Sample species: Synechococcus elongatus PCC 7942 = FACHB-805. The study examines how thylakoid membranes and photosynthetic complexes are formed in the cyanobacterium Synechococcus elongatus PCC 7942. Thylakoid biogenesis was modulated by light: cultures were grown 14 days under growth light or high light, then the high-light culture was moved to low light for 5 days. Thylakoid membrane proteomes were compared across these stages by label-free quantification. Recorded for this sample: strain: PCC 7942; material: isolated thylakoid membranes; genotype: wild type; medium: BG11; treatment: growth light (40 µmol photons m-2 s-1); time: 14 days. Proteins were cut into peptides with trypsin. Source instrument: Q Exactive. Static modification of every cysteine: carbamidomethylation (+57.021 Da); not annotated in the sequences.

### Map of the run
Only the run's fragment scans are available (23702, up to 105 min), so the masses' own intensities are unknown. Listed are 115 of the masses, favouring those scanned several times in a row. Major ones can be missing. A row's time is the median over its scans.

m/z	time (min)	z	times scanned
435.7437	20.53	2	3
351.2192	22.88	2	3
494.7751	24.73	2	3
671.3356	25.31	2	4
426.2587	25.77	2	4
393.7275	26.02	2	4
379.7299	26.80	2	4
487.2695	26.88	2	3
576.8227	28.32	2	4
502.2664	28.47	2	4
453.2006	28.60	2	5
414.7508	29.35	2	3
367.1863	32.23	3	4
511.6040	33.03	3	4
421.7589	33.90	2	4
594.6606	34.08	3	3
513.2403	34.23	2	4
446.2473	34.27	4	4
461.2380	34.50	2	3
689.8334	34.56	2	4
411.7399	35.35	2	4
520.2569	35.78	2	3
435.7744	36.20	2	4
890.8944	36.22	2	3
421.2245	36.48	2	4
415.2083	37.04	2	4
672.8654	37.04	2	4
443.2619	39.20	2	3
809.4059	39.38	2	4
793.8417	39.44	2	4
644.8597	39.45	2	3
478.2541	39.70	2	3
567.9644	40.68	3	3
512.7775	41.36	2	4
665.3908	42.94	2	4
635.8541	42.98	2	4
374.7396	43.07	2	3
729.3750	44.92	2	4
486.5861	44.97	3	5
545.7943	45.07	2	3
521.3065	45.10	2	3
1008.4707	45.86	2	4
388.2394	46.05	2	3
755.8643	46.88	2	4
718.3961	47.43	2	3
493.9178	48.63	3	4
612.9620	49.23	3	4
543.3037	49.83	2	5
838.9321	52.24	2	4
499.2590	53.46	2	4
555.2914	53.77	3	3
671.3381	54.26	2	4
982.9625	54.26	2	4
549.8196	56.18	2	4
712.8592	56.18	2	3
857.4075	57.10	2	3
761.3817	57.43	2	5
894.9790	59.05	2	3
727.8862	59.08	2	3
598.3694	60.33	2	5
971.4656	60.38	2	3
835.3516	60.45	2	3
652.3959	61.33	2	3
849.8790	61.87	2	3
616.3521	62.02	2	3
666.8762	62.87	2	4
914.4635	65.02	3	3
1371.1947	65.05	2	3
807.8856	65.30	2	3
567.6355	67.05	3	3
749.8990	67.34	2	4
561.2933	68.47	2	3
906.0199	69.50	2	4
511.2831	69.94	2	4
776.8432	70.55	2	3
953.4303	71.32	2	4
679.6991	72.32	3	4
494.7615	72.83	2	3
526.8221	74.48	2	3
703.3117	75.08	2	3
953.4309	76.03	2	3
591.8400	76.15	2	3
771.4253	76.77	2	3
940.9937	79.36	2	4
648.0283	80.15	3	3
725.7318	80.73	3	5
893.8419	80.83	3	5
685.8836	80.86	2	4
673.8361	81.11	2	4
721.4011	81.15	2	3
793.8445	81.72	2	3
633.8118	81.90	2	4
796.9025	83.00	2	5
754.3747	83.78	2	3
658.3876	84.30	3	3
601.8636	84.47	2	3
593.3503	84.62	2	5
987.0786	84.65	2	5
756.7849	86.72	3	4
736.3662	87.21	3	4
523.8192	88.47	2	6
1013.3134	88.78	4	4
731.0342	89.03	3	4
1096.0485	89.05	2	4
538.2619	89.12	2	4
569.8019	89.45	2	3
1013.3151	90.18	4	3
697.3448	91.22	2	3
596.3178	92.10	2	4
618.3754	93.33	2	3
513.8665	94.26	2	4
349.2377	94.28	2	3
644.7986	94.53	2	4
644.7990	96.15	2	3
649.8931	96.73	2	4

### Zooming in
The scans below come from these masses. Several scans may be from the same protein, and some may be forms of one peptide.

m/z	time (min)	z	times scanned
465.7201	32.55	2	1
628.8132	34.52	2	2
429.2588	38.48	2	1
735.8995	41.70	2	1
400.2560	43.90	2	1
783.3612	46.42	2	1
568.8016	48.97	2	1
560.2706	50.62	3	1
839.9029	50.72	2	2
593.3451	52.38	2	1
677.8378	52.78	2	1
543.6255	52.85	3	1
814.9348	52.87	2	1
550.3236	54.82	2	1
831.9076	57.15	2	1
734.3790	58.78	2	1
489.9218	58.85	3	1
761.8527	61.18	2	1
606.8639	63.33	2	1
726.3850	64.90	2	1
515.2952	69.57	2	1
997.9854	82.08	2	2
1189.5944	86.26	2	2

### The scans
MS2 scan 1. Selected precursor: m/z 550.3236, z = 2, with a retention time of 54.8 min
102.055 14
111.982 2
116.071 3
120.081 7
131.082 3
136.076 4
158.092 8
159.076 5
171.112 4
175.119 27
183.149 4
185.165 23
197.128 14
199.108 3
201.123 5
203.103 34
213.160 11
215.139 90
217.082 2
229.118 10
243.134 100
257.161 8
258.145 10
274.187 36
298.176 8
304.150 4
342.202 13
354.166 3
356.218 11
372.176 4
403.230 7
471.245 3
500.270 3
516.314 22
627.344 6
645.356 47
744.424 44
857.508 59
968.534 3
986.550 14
Interpreted peaks:
102.055	imm E
158.092	y1-NH3
175.119	y1
185.165	int LV-CO
201.123	int VE-CO
213.160	int LV
215.139	a2
229.118	int VE
243.134	b2
257.161	y2-NH3
274.187	y2
342.202	int ELV
354.166	int ELE-H2O
356.218	b3
372.176	int ELE
403.230	y3
471.245	int ELVE
516.314	y4
627.344	y5-H2O
645.356	y5
744.424	y6
857.508	y7
968.534	y8-H2O
986.550	y8
Proposed sequence: LELVELEVR
Reliability: 99%

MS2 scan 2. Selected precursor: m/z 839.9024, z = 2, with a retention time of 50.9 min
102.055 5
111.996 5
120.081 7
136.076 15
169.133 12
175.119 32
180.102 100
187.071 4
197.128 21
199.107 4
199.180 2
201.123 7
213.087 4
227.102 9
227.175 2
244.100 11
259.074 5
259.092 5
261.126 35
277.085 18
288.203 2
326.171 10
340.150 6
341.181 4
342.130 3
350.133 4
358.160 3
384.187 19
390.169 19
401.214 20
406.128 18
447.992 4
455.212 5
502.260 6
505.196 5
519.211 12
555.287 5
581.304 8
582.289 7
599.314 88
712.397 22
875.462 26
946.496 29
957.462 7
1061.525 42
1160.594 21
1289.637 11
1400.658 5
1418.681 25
Interpreted peaks:
102.055	imm E
136.076	imm Y
175.119	y1
187.071	int DA
197.128	b2-CH4SO
199.107	int PT
227.102	int PE
259.074	int M[Oxidation]E-H2O
259.092	int EE
261.126	b2
277.085	int M[Oxidation]E
326.171	b3-CH4SO
340.150	int EEV-H2O
350.133	int DAY
358.160	int EEV
384.187	y3-NH3
390.169	b3
401.214	y3
406.128	int M[Oxidation]EE
455.212	b4-CH4SO
502.260	y4
505.196	int M[Oxidation]EEV
519.211	b4
581.304	y5-H2O
582.289	y5-NH3
599.314	y5
712.397	y6
875.462	y7
946.496	y8
1061.525	y9
1160.594	y10
1289.637	y11
1400.658	y12-H2O
1418.681	y12
Proposed sequence: LM[Oxidation]EEVDAYIPTPER
Reliability: 99%

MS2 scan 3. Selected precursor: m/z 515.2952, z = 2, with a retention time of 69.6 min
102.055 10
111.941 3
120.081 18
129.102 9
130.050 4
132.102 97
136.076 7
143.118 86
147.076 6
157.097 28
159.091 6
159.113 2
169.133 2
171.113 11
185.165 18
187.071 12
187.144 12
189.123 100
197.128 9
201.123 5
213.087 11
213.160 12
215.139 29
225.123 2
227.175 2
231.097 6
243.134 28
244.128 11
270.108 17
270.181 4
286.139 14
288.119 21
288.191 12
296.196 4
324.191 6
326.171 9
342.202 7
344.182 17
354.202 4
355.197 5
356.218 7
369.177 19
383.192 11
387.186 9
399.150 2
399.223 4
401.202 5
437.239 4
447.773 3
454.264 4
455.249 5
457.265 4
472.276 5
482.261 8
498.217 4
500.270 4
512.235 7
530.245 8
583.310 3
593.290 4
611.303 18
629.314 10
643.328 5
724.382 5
Interpreted peaks:
102.055	imm E
129.102	a2
132.102	y1
157.097	b2
171.113	y2-H2O
185.165	int IV-CO
187.071	int GE
187.144	int TI-CO
189.123	y2
197.128	int TI-H2O
213.087	int ET-H2O
213.160	int IV
215.139	int TI
225.123	int IE-H2O
231.097	int ET
243.134	int IE
270.108	int GET-H2O
270.181	y3-H2O
286.139	b3
288.119	int GET
288.191	y3
324.191	int EIV-H2O
326.171	int ETI-H2O
342.202	int EIV
344.182	int ETI
356.218	int IEI
369.177	b4-H2O
387.186	b4
399.223	int EIVG
401.202	int GETI
457.265	int TIEI
472.276	a5
482.261	b5-H2O
500.270	b5
611.303	b6-H2O
629.314	b6
724.382	b7-H2O
Proposed sequence: VGETIEIVGL
Reliability: 99%

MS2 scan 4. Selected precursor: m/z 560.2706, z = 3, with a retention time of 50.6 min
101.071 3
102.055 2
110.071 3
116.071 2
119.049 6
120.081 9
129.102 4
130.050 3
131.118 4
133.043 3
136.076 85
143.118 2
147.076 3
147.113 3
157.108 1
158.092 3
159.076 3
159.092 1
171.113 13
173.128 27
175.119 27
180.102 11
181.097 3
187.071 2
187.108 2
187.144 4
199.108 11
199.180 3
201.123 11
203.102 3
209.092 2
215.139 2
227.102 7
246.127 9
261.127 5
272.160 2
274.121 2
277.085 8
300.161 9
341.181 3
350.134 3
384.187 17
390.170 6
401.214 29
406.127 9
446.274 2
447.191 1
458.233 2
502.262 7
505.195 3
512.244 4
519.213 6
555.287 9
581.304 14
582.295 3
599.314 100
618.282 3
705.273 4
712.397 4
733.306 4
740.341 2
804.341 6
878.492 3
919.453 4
Same neutral mass as scan 2, at another charge and at about the same time. Recurring here: scan 2's b2, b3, b4, y1, y3, y4, y5 and y6.
Interpreted peaks:
102.055	imm E
136.076	imm Y
157.108	y1-H2O
158.092	y1-NH3
159.076	int DA-CO
171.113	int PT-CO
175.119	y1
181.097	int PT-H2O
187.071	int DA
199.108	int PT
209.092	int PE-H2O
227.102	int PE
261.127	b2
277.085	int M[Oxidation]E
300.161	y5(2+)
350.134	int DAY
384.187	y3-NH3
390.170	b3
401.214	y3
406.127	int M[Oxidation]EE
502.262	y4
505.195	int M[Oxidation]EEV
519.213	b4
581.304	y5-H2O
599.314	y5
618.282	b5
712.397	y6
733.306	b6
740.341	b7-CH4SO
804.341	b7
Proposed sequence: LM[Oxidation]EEVDAYIPTPER
Reliability: 99%

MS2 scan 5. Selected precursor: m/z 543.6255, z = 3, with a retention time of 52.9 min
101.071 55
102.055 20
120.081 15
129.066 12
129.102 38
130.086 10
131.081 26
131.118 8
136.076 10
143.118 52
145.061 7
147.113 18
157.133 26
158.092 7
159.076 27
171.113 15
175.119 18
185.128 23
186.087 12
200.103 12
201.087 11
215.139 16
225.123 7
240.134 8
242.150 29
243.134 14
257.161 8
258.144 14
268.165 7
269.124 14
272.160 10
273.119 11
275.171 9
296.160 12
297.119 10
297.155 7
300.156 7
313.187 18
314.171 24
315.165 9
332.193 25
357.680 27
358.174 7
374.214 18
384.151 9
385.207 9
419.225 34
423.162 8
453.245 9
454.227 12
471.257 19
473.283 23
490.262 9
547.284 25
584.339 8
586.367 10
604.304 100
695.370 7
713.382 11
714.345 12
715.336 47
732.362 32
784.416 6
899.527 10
Interpreted peaks:
101.071	imm Q
102.055	imm E
129.066	int GA
129.102	y1-H2O
130.086	y1-NH3
131.081	a2
145.061	int SG
147.113	y1
157.133	int AL-CO
158.092	int QG-CO
159.076	b2
185.128	int AL
186.087	int QG
200.103	int QA
201.087	int EA
215.139	int LE-CO
225.123	int LE-H2O
242.150	int LQ
243.134	int LE
257.161	y2-H2O
258.144	y2-NH3
272.160	b3
273.119	int SGQ
275.171	y2
296.160	int ALE-H2O
313.187	int ALQ
314.171	int ALE
315.165	y3-NH3
332.193	y3
357.680	y8-H2O(2+)
358.174	y8-NH3(2+)
385.207	int ALEA
419.225	y4
453.245	b5-H2O
454.227	b5-NH3
471.257	b5
490.262	y5
547.284	y6
584.339	b6
604.304	y7
695.370	b7-H2O
713.382	b7
715.336	y8-NH3
732.362	y8
784.416	b8
Proposed sequence: SALQALEAIQGGASGQK
Reliability: 99%

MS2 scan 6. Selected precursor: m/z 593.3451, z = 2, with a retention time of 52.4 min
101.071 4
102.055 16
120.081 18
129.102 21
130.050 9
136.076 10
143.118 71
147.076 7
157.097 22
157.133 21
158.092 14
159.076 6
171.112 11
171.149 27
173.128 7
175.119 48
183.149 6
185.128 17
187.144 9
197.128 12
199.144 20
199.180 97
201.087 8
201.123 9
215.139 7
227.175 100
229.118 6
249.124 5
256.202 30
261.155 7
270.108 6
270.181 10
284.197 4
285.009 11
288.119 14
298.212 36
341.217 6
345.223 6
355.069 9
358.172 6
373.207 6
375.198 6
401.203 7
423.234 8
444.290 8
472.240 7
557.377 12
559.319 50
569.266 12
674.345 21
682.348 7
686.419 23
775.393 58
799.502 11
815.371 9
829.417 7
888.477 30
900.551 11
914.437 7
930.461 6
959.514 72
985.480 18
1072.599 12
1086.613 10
Compared with scan 3, this peptide measures about 156.10 Da heavier. Shared peaks include scan 3's b2. Moved by the same mass: that scan's y2 to 345.223 (y3 here), y3 to 444.290 (y4 here).
Interpreted peaks:
102.055	imm E
129.102	a2
157.097	b2
158.092	y1-NH3
175.119	y1
345.223	y3
444.290	y4
557.377	y5
686.419	y6
799.502	y7
900.551	y8
1086.613	y10
Proposed sequence: VGETIEIVGLR
Reliability: 99%

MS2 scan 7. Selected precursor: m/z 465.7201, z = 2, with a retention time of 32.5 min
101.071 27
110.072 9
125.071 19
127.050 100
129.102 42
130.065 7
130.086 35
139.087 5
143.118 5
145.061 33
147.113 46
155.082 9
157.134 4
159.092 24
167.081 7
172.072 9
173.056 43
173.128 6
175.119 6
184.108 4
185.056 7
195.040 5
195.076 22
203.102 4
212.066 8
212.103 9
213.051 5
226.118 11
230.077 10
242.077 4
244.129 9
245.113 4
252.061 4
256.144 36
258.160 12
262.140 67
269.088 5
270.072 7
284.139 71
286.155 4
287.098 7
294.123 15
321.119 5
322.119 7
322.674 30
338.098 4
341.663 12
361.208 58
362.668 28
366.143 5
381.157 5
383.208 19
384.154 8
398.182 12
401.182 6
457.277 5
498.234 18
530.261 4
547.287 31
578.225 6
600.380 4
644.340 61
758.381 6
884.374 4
Interpreted peaks:
129.102	y1-H2O
130.086	y1-NH3
145.061	a2
147.113	y1
159.092	imm W
173.056	b2
184.108	int NP-CO
212.103	int NP
230.077	int DN
244.129	y2-H2O
245.113	y2-NH3
256.144	int PW-CO
258.160	int WV-CO
262.140	y2
269.088	b3-H2O
270.072	b3-NH3
284.139	int PW
286.155	int WV
287.098	b3
322.674	y5(2+)
361.208	y3
366.143	b4-H2O
383.208	int PWV
384.154	b4
398.182	int NPW
401.182	int WVD
498.234	int PWVD
530.261	y4-NH3
547.287	y4
644.340	y5
758.381	y6
Proposed sequence: GDNPWVDK
Reliability: 99%

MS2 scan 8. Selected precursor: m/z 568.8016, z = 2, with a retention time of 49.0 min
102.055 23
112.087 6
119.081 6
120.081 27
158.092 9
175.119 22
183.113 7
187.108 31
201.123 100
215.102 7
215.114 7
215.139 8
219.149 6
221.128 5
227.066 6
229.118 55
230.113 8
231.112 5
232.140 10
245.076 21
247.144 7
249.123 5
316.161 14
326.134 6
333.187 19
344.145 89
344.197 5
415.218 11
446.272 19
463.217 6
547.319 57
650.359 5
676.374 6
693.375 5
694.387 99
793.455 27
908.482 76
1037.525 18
Interpreted peaks:
102.055	imm E
112.087	imm R-NH3
120.081	imm F
158.092	y1-NH3
175.119	y1
187.108	int DV-CO
201.123	a2
215.102	int DV
215.114	y2-NH3
215.139	int TI
219.149	int VF-CO
221.128	int FT-CO
227.066	int ED-H2O
229.118	b2
231.112	int FT-H2O
232.140	y2
245.076	int ED
247.144	int VF
249.123	int FT
316.161	y3-NH3
326.134	b3-H2O
333.187	y3
344.145	b3
446.272	y4
463.217	int DVFT
547.319	y5
676.374	y6-H2O
694.387	y6
793.455	y7
908.482	y8
1037.525	y9
Proposed sequence: VEDVFTITGR
Reliability: 99%

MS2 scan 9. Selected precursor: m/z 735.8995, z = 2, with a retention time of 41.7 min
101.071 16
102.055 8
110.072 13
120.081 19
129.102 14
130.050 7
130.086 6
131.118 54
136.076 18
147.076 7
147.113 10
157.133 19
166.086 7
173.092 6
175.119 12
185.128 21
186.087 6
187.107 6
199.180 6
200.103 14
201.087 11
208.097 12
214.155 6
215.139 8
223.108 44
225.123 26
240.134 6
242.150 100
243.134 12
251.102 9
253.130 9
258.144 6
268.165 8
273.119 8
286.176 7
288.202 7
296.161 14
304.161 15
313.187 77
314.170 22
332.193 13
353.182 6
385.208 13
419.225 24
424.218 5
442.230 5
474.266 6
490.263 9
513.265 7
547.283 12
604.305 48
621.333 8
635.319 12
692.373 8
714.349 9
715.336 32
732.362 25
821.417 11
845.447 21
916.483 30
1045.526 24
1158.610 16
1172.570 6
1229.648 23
Against scan 5, this peptide measures about 158.07 Da lighter. The peaks in common include that scan's y1, y3, y4, y5, y6, y7 and y8. Shifted by that mass: scan 5's b5 to 313.187 (b3 here).
Interpreted peaks:
101.071	imm Q
102.055	imm E
129.102	y1-H2O
130.086	y1-NH3
147.113	y1
157.133	int AL-CO
173.092	int EA-CO
185.128	int AL
186.087	int QG
200.103	int QA
201.087	int EA
214.155	a2
215.139	int LE-CO
225.123	b2-NH3
242.150	b2
243.134	int LE
258.144	y2-NH3
273.119	int SGQ
296.161	b3-NH3
313.187	b3
314.170	int ALE
332.193	y3
385.208	int ALEA
419.225	y4
442.230	int QALE
490.263	y5
547.283	y6
604.305	y7
714.349	y8-H2O
715.336	y8-NH3
732.362	y8
845.447	y9
916.483	y10
1045.526	y11
1158.610	y12
1229.648	y13
Proposed sequence: LQALEAIQGGASGQK
Reliability: 99%

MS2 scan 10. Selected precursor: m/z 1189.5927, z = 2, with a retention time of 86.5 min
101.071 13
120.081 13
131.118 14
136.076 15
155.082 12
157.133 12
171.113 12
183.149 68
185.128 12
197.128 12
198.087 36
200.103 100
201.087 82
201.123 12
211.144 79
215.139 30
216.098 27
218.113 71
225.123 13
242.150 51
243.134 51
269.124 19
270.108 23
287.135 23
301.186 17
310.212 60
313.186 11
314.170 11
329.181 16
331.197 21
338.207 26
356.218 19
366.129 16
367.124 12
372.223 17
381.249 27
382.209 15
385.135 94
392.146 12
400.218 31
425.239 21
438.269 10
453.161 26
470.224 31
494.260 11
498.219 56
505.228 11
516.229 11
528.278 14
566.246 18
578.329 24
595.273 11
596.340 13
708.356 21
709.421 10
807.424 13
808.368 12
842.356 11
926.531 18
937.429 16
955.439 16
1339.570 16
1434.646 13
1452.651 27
Interpreted peaks:
101.071	imm Q
120.081	imm F
136.076	imm Y
198.087	int AGS-H2O
200.103	y2-H2O
201.087	y2-NH3
215.139	a2
216.098	int AGS
218.113	y2
225.123	b2-H2O
243.134	b2
270.108	int PGD
287.135	int AGSA
310.212	int PIV
313.186	y3-H2O
314.170	y3-NH3
329.181	int GSAL
331.197	y3
338.207	b3-H2O
356.218	b3
366.129	int SYD
381.249	int PIVA
385.135	int PGDD
400.218	int SALQ
425.239	b4-H2O
438.269	int PIVAG
453.161	int SSYD
498.219	int PGDDI
528.278	y6-H2O
595.273	int PGDDIP
808.368	b7
926.531	y10
937.429	b8-H2O
955.439	b8
1339.570	b12
1434.646	b13-H2O
1452.651	b13
Proposed sequence: ELLSSYDFPGDDIPIVAGSALQA
Reliability: 90%

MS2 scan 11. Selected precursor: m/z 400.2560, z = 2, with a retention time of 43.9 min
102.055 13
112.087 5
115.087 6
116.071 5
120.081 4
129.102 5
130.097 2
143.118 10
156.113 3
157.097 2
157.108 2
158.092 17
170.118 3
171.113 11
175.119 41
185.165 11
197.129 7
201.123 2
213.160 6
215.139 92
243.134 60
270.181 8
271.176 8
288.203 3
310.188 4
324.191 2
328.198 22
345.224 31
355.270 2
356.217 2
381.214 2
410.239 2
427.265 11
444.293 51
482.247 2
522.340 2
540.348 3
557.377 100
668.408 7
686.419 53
Against scan 6, the neutral mass is about 386.18 Da lighter. The peaks in common include that scan's y1, y3, y4, y5 and y6.
Interpreted peaks:
102.055	imm E
112.087	imm R-NH3
129.102	int VG-CO
143.118	int GL-CO
157.097	int VG
157.108	y1-H2O
158.092	y1-NH3
171.113	int GL
175.119	y1
185.165	int IV-CO
213.160	int IV
215.139	a2
243.134	b2
270.181	int IVG
271.176	y2-NH3
288.203	y2
328.198	y3-NH3
345.224	y3
356.217	b3
427.265	y4-NH3
444.293	y4
540.348	y5-NH3
557.377	y5
668.408	y6-H2O
686.419	y6
Proposed sequence: IEIVGLR
Reliability: 99%

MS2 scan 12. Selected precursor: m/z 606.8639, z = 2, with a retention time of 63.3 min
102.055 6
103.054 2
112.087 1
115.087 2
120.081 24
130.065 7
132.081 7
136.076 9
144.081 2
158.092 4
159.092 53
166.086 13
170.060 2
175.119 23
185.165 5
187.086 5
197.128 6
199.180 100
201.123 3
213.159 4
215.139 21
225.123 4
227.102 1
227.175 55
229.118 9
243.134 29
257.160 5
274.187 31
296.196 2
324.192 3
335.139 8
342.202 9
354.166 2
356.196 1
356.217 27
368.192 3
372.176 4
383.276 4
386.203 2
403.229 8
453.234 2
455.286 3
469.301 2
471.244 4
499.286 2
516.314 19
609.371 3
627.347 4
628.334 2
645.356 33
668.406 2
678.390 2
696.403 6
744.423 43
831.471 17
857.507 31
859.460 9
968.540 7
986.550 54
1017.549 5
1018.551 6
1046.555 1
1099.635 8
Against scan 1, this peptide measures about 113.08 Da heavier. The peaks in common include that scan's y1, y2, y3, y4, y5, y6, y7 and y8. Shifted by that mass: that scan's b2 to 356.217 (b3 here), b3 to 469.301 (b4 here).
Interpreted peaks:
102.055	imm E
112.087	imm R-NH3
158.092	y1-NH3
175.119	y1
185.165	int LV-CO
199.180	a2
201.123	int VE-CO
213.159	int LV
215.139	int LE-CO
225.123	int LE-H2O
227.175	b2
229.118	int VE
243.134	int LE
257.160	y2-NH3
274.187	y2
324.192	int ELV-H2O
342.202	int ELV
354.166	int ELE-H2O
356.217	b3
372.176	int ELE
386.203	y3-NH3
403.229	y3
455.286	int LELV
469.301	b4
471.244	int ELVE
499.286	y4-NH3
516.314	y4
627.347	y5-H2O
628.334	y5-NH3
645.356	y5
744.423	y6
857.507	y7
968.540	y8-H2O
986.550	y8
1099.635	y9
Proposed sequence: LLELVELEVR
Reliability: 99%

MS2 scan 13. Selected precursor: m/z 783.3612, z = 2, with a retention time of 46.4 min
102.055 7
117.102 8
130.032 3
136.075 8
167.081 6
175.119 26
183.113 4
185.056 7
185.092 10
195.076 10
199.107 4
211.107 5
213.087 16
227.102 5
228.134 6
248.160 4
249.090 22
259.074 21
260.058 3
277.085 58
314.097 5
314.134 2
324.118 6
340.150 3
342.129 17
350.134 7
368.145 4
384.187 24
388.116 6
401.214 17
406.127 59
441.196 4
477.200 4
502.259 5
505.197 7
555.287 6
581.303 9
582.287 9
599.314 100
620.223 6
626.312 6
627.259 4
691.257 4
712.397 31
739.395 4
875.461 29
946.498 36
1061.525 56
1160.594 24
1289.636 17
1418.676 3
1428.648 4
Relative to scan 4, the neutral mass is about 113.08 Da lighter. Recurring here: that scan's y1, y3, y4, y5 and y6. Moved by the same mass: scan 4's b3 to 277.085 (b2 here), b4 to 406.127 (b3 here), b5 to 505.197 (b4 here), b6 to 620.223 (b5 here), b7 to 691.257 (b6 here).
Interpreted peaks:
102.055	imm E
136.075	imm Y
175.119	y1
199.107	int PT
213.087	b2-CH4SO
227.102	int PE
249.090	a2
259.074	b2-H2O
277.085	b2
342.129	b3-CH4SO
350.134	int DAY
384.187	y3-NH3
388.116	b3-H2O
401.214	y3
406.127	b3
441.196	b4-CH4SO
477.200	a4
502.259	y4
505.197	b4
581.303	y5-H2O
582.287	y5-NH3
599.314	y5
620.223	b5
627.259	b6-CH4SO
691.257	b6
712.397	y6
875.461	y7
946.498	y8
1061.525	y9
1160.594	y10
1289.636	y11
1418.676	y12
Proposed sequence: M[Oxidation]EEVDAYIPTPER
Reliability: 99%

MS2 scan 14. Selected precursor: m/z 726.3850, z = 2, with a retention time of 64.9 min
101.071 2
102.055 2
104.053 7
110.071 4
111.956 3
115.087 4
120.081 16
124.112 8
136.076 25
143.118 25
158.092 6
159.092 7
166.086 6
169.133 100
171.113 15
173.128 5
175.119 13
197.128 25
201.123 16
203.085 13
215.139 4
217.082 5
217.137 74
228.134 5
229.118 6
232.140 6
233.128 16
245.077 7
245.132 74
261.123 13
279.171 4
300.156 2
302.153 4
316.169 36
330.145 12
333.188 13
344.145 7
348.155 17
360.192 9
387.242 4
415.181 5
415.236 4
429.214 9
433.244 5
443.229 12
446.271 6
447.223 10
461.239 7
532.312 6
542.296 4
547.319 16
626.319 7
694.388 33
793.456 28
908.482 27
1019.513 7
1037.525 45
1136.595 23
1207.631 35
Relative to scan 8, this peptide measures about 315.17 Da heavier. Shared peaks include that scan's y2, y3, y4, y5, y6, y7, y8 and y9.
Interpreted peaks:
102.055	imm E
104.053	imm M
120.081	imm F
143.118	int AV-CO
158.092	y1-NH3
171.113	int AV
175.119	y1
197.128	int TI-H2O
201.123	int VE-CO
203.085	int MA
215.139	int TI
217.082	int ED-CO
217.137	a2
229.118	int VE
232.140	y2
245.077	int ED
245.132	b2
300.156	int AVE
302.153	int MAV
316.169	b3
333.188	y3
344.145	int VED
387.242	a4
415.181	int AVED
415.236	b4
446.271	y4
547.319	y5
694.388	y6
793.456	y7
908.482	y8
1019.513	y9-H2O
1037.525	y9
1136.595	y10
1207.631	y11
Proposed sequence: LMAVEDVFTITGR
Reliability: 99%

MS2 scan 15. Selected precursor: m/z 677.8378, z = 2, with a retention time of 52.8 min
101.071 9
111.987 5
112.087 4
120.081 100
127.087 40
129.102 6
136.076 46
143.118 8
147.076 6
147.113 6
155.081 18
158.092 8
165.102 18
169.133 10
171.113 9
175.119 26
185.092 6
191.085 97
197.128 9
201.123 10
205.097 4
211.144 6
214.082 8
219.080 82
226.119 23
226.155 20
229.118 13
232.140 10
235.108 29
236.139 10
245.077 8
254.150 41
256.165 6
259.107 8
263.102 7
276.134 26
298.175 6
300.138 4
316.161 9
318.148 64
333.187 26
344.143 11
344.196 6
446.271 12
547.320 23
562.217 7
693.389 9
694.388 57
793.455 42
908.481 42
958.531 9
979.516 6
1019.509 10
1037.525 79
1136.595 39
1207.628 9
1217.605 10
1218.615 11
Relative to scan 14, the neutral mass is about 97.09 Da lighter. Recurring here: scan 14's y4, y5, y6, y7, y8, y9, y10 and y11. Moved by the same mass: scan 14's b3 to 219.080 (b2 here), b4 to 318.148 (b3 here).
Interpreted peaks:
112.087	imm R-NH3
120.081	imm F
143.118	int AV-CO
155.081	b2-CH4SO
158.092	y1-NH3
171.113	int AV
175.119	y1
191.085	a2
201.123	int VE-CO
219.080	b2
229.118	int VE
232.140	y2
245.077	int ED
254.150	b3-CH4SO
300.138	b3-H2O
316.161	y3-NH3
318.148	b3
333.187	y3
344.143	int VED
446.271	y4
547.320	y5
562.217	b5
694.388	y6
793.455	y7
908.481	y8
1019.509	y9-H2O
1037.525	y9
1136.595	y10
1207.628	y11
Proposed sequence: M[Oxidation]AVEDVFTITGR
Reliability: 99%

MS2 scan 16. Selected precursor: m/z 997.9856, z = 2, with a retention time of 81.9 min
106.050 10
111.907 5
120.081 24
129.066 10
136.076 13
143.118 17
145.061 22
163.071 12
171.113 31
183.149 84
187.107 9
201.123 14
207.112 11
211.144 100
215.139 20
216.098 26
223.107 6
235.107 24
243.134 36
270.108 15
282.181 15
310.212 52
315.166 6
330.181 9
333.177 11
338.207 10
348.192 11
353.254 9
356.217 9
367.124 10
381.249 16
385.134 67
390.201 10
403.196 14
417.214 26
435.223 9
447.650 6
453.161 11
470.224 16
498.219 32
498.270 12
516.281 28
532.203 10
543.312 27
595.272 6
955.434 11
Against scan 10, the neutral mass is about 383.21 Da lighter. The peaks in common include that scan's b2, b3 and b8. Shifted by that mass: scan 10's y10 to 543.312 (y6 here).
Interpreted peaks:
106.050	y1
120.081	imm F
136.076	imm Y
145.061	y2-H2O
163.071	y2
215.139	a2
216.098	y3-H2O
243.134	b2
270.108	int PGD
310.212	int PIV
315.166	y4-H2O
333.177	y4
338.207	b3-H2O
356.217	b3
381.249	int PIVA
385.134	int PGDD
453.161	int SSYD
498.219	int PGDDI
543.312	y6
595.272	int PGDDIP
955.434	b8
Proposed sequence: ELLSSYDFPGDDIPIVAGS
Reliability: 85%

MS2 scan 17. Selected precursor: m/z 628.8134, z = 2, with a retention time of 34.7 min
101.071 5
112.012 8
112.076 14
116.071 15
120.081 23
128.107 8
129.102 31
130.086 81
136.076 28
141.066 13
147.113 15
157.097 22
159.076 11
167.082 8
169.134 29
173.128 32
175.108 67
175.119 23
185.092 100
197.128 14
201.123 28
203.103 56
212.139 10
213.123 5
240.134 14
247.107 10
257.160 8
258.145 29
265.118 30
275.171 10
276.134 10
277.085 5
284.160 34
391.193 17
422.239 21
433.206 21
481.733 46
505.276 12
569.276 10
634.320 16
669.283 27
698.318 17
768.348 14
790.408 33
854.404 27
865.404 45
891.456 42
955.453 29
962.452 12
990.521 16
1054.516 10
Interpreted peaks:
101.071	imm Q
120.081	imm F
129.102	y1-H2O
130.086	y1-NH3
141.066	int TG-H2O
147.113	y1
157.097	int GV
159.076	int TG
173.128	int TV-CO
175.108	a2
185.092	b2-H2O
201.123	int TV
203.103	b2
257.160	y2-H2O
258.145	y2-NH3
275.171	y2
276.134	int FQ
277.085	int EM[Oxidation]
284.160	b3-H2O
422.239	y3
505.276	y4-CH4SO
569.276	y4
634.320	y5-CH4SO
698.318	y5
790.408	y7-CH4SO
854.404	y7
891.456	y8-CH4SO
955.453	y8
990.521	y9-CH4SO
1054.516	y9
Proposed sequence: TTVTGVEM[Oxidation]FQK
Reliability: 99%

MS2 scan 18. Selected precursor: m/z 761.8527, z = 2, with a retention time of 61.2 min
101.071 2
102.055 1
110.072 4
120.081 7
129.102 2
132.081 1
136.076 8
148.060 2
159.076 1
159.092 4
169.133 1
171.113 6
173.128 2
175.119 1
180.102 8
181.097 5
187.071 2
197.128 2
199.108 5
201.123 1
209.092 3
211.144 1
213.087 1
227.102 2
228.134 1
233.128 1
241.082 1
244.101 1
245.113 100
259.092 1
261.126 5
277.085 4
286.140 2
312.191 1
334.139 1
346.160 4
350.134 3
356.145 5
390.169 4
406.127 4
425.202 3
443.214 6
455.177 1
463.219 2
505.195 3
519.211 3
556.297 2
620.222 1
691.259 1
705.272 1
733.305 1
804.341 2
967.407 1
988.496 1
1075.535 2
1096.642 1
Against scan 4, the neutral mass is about 156.10 Da lighter. The peaks in common include that scan's b2, b3, b4, b6 and b7. Moved by the same mass: scan 4's y3 to 245.113 (y2 here), y4 to 346.160 (y3 here), y5 to 443.214 (y4 here), y6 to 556.297 (y5 here).
Interpreted peaks:
102.055	imm E
136.076	imm Y
148.060	y1
159.076	int DA-CO
171.113	int PT-CO
181.097	int PT-H2O
187.071	int DA
197.128	b2-CH4SO
199.108	int PT
211.144	int IP
227.102	y2-H2O
233.128	a2
241.082	int EE-H2O
245.113	y2
259.092	int EE
261.126	b2
277.085	int M[Oxidation]E
286.140	int VDA
312.191	int IPT
346.160	y3
350.134	int DAY
390.169	b3
406.127	int M[Oxidation]EE
425.202	y4-H2O
443.214	y4
463.219	int DAYI
505.195	int M[Oxidation]EEV
519.211	b4
556.297	y5
733.305	b6
804.341	b7
967.407	b8
Proposed sequence: LM[Oxidation]EEVDAYIPTPE
Reliability: 99%

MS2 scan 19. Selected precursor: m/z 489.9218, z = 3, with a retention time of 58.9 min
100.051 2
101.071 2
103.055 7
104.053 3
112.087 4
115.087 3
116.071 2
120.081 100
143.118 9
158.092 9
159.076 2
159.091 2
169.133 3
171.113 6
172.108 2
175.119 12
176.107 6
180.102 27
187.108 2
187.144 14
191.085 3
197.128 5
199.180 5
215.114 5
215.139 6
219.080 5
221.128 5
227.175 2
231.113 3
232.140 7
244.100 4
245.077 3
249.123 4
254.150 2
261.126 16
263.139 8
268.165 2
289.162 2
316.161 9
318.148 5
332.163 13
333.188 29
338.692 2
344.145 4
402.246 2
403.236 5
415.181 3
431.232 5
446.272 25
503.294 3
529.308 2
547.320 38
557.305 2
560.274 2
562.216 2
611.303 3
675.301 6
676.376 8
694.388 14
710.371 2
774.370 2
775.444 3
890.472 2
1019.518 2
Compared with scan 14, this peptide measures about 15.99 Da heavier. Recurring here: scan 14's y1, y2, y3, y4, y5 and y6. Moved by the same mass: that scan's b2 to 261.126, b3 to 332.163, b4 to 431.232.
Interpreted peaks:
104.053	imm M
112.087	imm R-NH3
120.081	imm F
143.118	int AV-CO
158.092	y1-NH3
159.076	int TG
171.113	int AV
175.119	y1
187.144	int TI-CO
191.085	int M[Oxidation]A-CO
197.128	b2-CH4SO
215.114	y2-NH3
215.139	int TI
219.080	int M[Oxidation]A
221.128	int FT-CO
231.113	int FT-H2O
232.140	y2
245.077	int ED
249.123	int FT
261.126	b2
268.165	b3-CH4SO
316.161	y3-NH3
318.148	int M[Oxidation]AV
332.163	b3
333.188	y3
338.692	y6-H2O(2+)
344.145	int VED
403.236	a4
415.181	int AVED
431.232	b4
446.272	y4
529.308	y5-H2O
547.320	y5
560.274	b5
611.303	b6-CH4SO
675.301	b6
676.376	y6-H2O
694.388	y6
710.371	b7-CH4SO
774.370	b7
775.444	y7-H2O
890.472	y8-H2O
1019.518	y9-H2O
Proposed sequence: LM[Oxidation]AVEDVFTITGR
Reliability: 99%

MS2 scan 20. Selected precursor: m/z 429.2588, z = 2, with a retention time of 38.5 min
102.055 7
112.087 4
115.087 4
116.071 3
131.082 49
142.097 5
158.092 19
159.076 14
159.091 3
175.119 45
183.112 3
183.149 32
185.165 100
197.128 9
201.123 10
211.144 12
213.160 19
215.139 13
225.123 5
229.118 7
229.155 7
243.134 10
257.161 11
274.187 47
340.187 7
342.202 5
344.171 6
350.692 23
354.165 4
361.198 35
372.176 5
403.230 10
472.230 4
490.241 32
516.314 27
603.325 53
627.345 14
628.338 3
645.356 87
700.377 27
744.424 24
Relative to scan 1, the neutral mass is about 242.13 Da lighter. The peaks in common include scan 1's y1, y2, y3, y4, y5 and y6.
Interpreted peaks:
102.055	imm E
112.087	imm R-NH3
158.092	y1-NH3
175.119	y1
185.165	a2
201.123	int VE-CO
213.160	b2
215.139	int EL-CO
225.123	int EL-H2O
229.118	int VE
243.134	int EL
257.161	y2-NH3
274.187	y2
342.202	b3
354.165	int ELE-H2O
372.176	int ELE
403.230	y3
516.314	y4
627.345	y5-H2O
645.356	y5
744.424	y6
Proposed sequence: LVELEVR
Reliability: 99%

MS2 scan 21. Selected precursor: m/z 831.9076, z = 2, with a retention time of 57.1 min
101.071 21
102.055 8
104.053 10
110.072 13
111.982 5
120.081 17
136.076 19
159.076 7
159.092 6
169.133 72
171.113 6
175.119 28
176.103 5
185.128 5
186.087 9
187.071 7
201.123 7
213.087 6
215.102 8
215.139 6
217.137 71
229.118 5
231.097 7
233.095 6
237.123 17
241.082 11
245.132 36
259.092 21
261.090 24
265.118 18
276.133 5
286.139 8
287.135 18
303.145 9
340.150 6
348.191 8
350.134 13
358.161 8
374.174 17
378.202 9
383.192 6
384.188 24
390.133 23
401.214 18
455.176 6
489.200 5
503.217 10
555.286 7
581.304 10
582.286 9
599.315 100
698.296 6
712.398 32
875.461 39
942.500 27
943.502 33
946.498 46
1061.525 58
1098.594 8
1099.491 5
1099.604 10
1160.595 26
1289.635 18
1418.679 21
Against scan 4, this peptide measures about 15.99 Da lighter. The peaks in common include that scan's y1, y3, y5 and y6. Shifted by that mass: that scan's b2 to 245.132, b3 to 374.174, b4 to 503.217.
Interpreted peaks:
102.055	imm E
104.053	imm M
136.076	imm Y
159.076	int DA-CO
175.119	y1
187.071	int DA
201.123	int EV-CO
215.102	int VD
217.137	a2
229.118	int EV
231.097	int EE-CO
233.095	int ME-CO
241.082	int EE-H2O
245.132	b2
259.092	int EE
261.090	int ME
286.139	int VDA
287.135	y2-NH3
340.150	int EEV-H2O
348.191	int AYI
350.134	int DAY
358.161	int EEV
374.174	b3
384.188	y3-NH3
390.133	int MEE
401.214	y3
489.200	int MEEV
503.217	b4
581.304	y5-H2O
582.286	y5-NH3
599.315	y5
712.398	y6
875.461	y7
946.498	y8
1061.525	y9
1160.595	y10
1289.635	y11
1418.679	y12
Proposed sequence: LMEEVDAYIPTPER
Reliability: 99%

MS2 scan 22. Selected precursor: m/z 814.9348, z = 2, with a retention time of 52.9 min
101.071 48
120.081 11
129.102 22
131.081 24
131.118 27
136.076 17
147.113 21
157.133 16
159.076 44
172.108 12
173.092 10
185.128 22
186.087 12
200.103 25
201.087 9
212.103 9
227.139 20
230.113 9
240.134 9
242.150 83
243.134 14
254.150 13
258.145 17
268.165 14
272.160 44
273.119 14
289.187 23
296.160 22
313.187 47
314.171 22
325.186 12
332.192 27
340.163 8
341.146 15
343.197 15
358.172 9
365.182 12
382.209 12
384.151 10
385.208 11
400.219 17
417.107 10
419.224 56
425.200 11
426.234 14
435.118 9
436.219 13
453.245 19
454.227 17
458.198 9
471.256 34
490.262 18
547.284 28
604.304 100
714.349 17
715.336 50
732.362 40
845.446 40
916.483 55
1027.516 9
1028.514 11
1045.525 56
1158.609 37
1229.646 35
Same neutral mass as scan 5, in a different charge state and at about the same time. Shared peaks include scan 5's b5, y1, y3, y4, y5, y6, y7 and y8.
Interpreted peaks:
101.071	imm Q
129.102	y1-H2O
131.081	a2
147.113	y1
157.133	int AL-CO
159.076	b2
172.108	int QA-CO
173.092	int EA-CO
185.128	int AL
186.087	int QG
200.103	int QA
201.087	int EA
242.150	int LQ
243.134	int LE
254.150	b3-H2O
258.145	y2-NH3
272.160	b3
273.119	int SGQ
296.160	int ALE-H2O
313.187	int ALQ
314.171	int ALE
332.192	y3
358.172	y8-NH3(2+)
382.209	b4-H2O
385.208	int ALEA
400.219	b4
419.224	y4
453.245	b5-H2O
454.227	b5-NH3
471.256	b5
490.262	y5
547.284	y6
604.304	y7
714.349	y8-H2O
715.336	y8-NH3
732.362	y8
845.446	y9
916.483	y10
1027.516	y11-H2O
1028.514	y11-H2O isotope
1045.525	y11
1158.609	y12
1229.646	y13
Proposed sequence: SALQALEAIQGGASGQK
Reliability: 99%

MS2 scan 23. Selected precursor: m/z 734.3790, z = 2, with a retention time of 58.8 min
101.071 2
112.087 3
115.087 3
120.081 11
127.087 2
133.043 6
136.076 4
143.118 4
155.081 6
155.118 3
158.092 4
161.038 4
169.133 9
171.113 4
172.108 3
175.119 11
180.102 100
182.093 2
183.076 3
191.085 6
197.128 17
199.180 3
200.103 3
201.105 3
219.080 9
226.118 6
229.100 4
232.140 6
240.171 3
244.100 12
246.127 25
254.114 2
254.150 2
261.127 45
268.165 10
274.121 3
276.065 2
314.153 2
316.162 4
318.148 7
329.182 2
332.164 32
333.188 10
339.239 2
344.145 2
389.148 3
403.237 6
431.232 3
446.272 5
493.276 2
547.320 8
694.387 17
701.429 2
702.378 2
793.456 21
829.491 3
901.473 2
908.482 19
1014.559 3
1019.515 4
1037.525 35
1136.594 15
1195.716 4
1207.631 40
Same neutral mass as scan 19, at another charge and at about the same time. The peaks in common include that scan's b3, b4, y1, y2, y3, y4, y5 and y6.
Interpreted peaks:
112.087	imm R-NH3
120.081	imm F
143.118	int AV-CO
158.092	y1-NH3
171.113	int AV
175.119	y1
191.085	int M[Oxidation]A-CO
197.128	b2-CH4SO
219.080	int M[Oxidation]A
232.140	y2
261.127	b2
268.165	b3-CH4SO
314.153	b3-H2O
316.162	y3-NH3
318.148	int M[Oxidation]AV
332.164	b3
333.188	y3
344.145	int VED
403.237	a4
431.232	b4
446.272	y4
547.320	y5
694.387	y6
702.378	parent-CH4SO(2+)
793.456	y7
908.482	y8
1019.515	y9-H2O
1037.525	y9
1136.594	y10
1207.631	y11
Proposed sequence: LM[Oxidation]AVEDVFTITGR
Reliability: 99%

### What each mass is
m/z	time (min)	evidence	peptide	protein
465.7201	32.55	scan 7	GDNPWVDK	tuf
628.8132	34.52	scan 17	TTVTGVEM[Oxidation]FQK	tuf
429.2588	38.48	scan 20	LVELEVR	tuf
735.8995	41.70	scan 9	LQALEAIQGGASGQK	tuf
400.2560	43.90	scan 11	IEIVGLR	tuf
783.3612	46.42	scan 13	M[Oxidation]EEVDAYIPTPER	tuf
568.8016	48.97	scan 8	VEDVFTITGR	tuf
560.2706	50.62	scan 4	LM[Oxidation]EEVDAYIPTPER	tuf
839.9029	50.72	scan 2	LM[Oxidation]EEVDAYIPTPER	tuf
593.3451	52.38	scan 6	VGETIEIVGLR	tuf
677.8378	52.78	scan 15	M[Oxidation]AVEDVFTITGR	tuf
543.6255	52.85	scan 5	SALQALEAIQGGASGQK	tuf
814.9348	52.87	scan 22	SALQALEAIQGGASGQK	tuf
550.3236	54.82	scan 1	LELVELEVR	tuf
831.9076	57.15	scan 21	LMEEVDAYIPTPER	tuf
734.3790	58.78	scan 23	LM[Oxidation]AVEDVFTITGR	tuf
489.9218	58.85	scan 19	LM[Oxidation]AVEDVFTITGR	tuf
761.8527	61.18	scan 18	LM[Oxidation]EEVDAYIPTPE	tuf
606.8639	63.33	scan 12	LLELVELEVR	tuf
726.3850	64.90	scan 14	LMAVEDVFTITGR	tuf
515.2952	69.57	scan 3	VGETIEIVGL	tuf
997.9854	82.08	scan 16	ELLSSYDFPGDDIPIVAGS	tuf
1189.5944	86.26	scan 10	ELLSSYDFPGDDIPIVAGSALQA	tuf

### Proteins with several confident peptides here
- Scans 1, 2, 3, 4, 5, 6, 7, 8, 9, 10, 11, 12, 13, 14, 15, 16, 17, 18, 19, 20, 21, 22 and 23: 18 peptides of Elongation factor Tu (tuf, P33171). These scans cover residues 146-198, 202-215, 222-234, 249-259 and 264-274 of its 409 residues.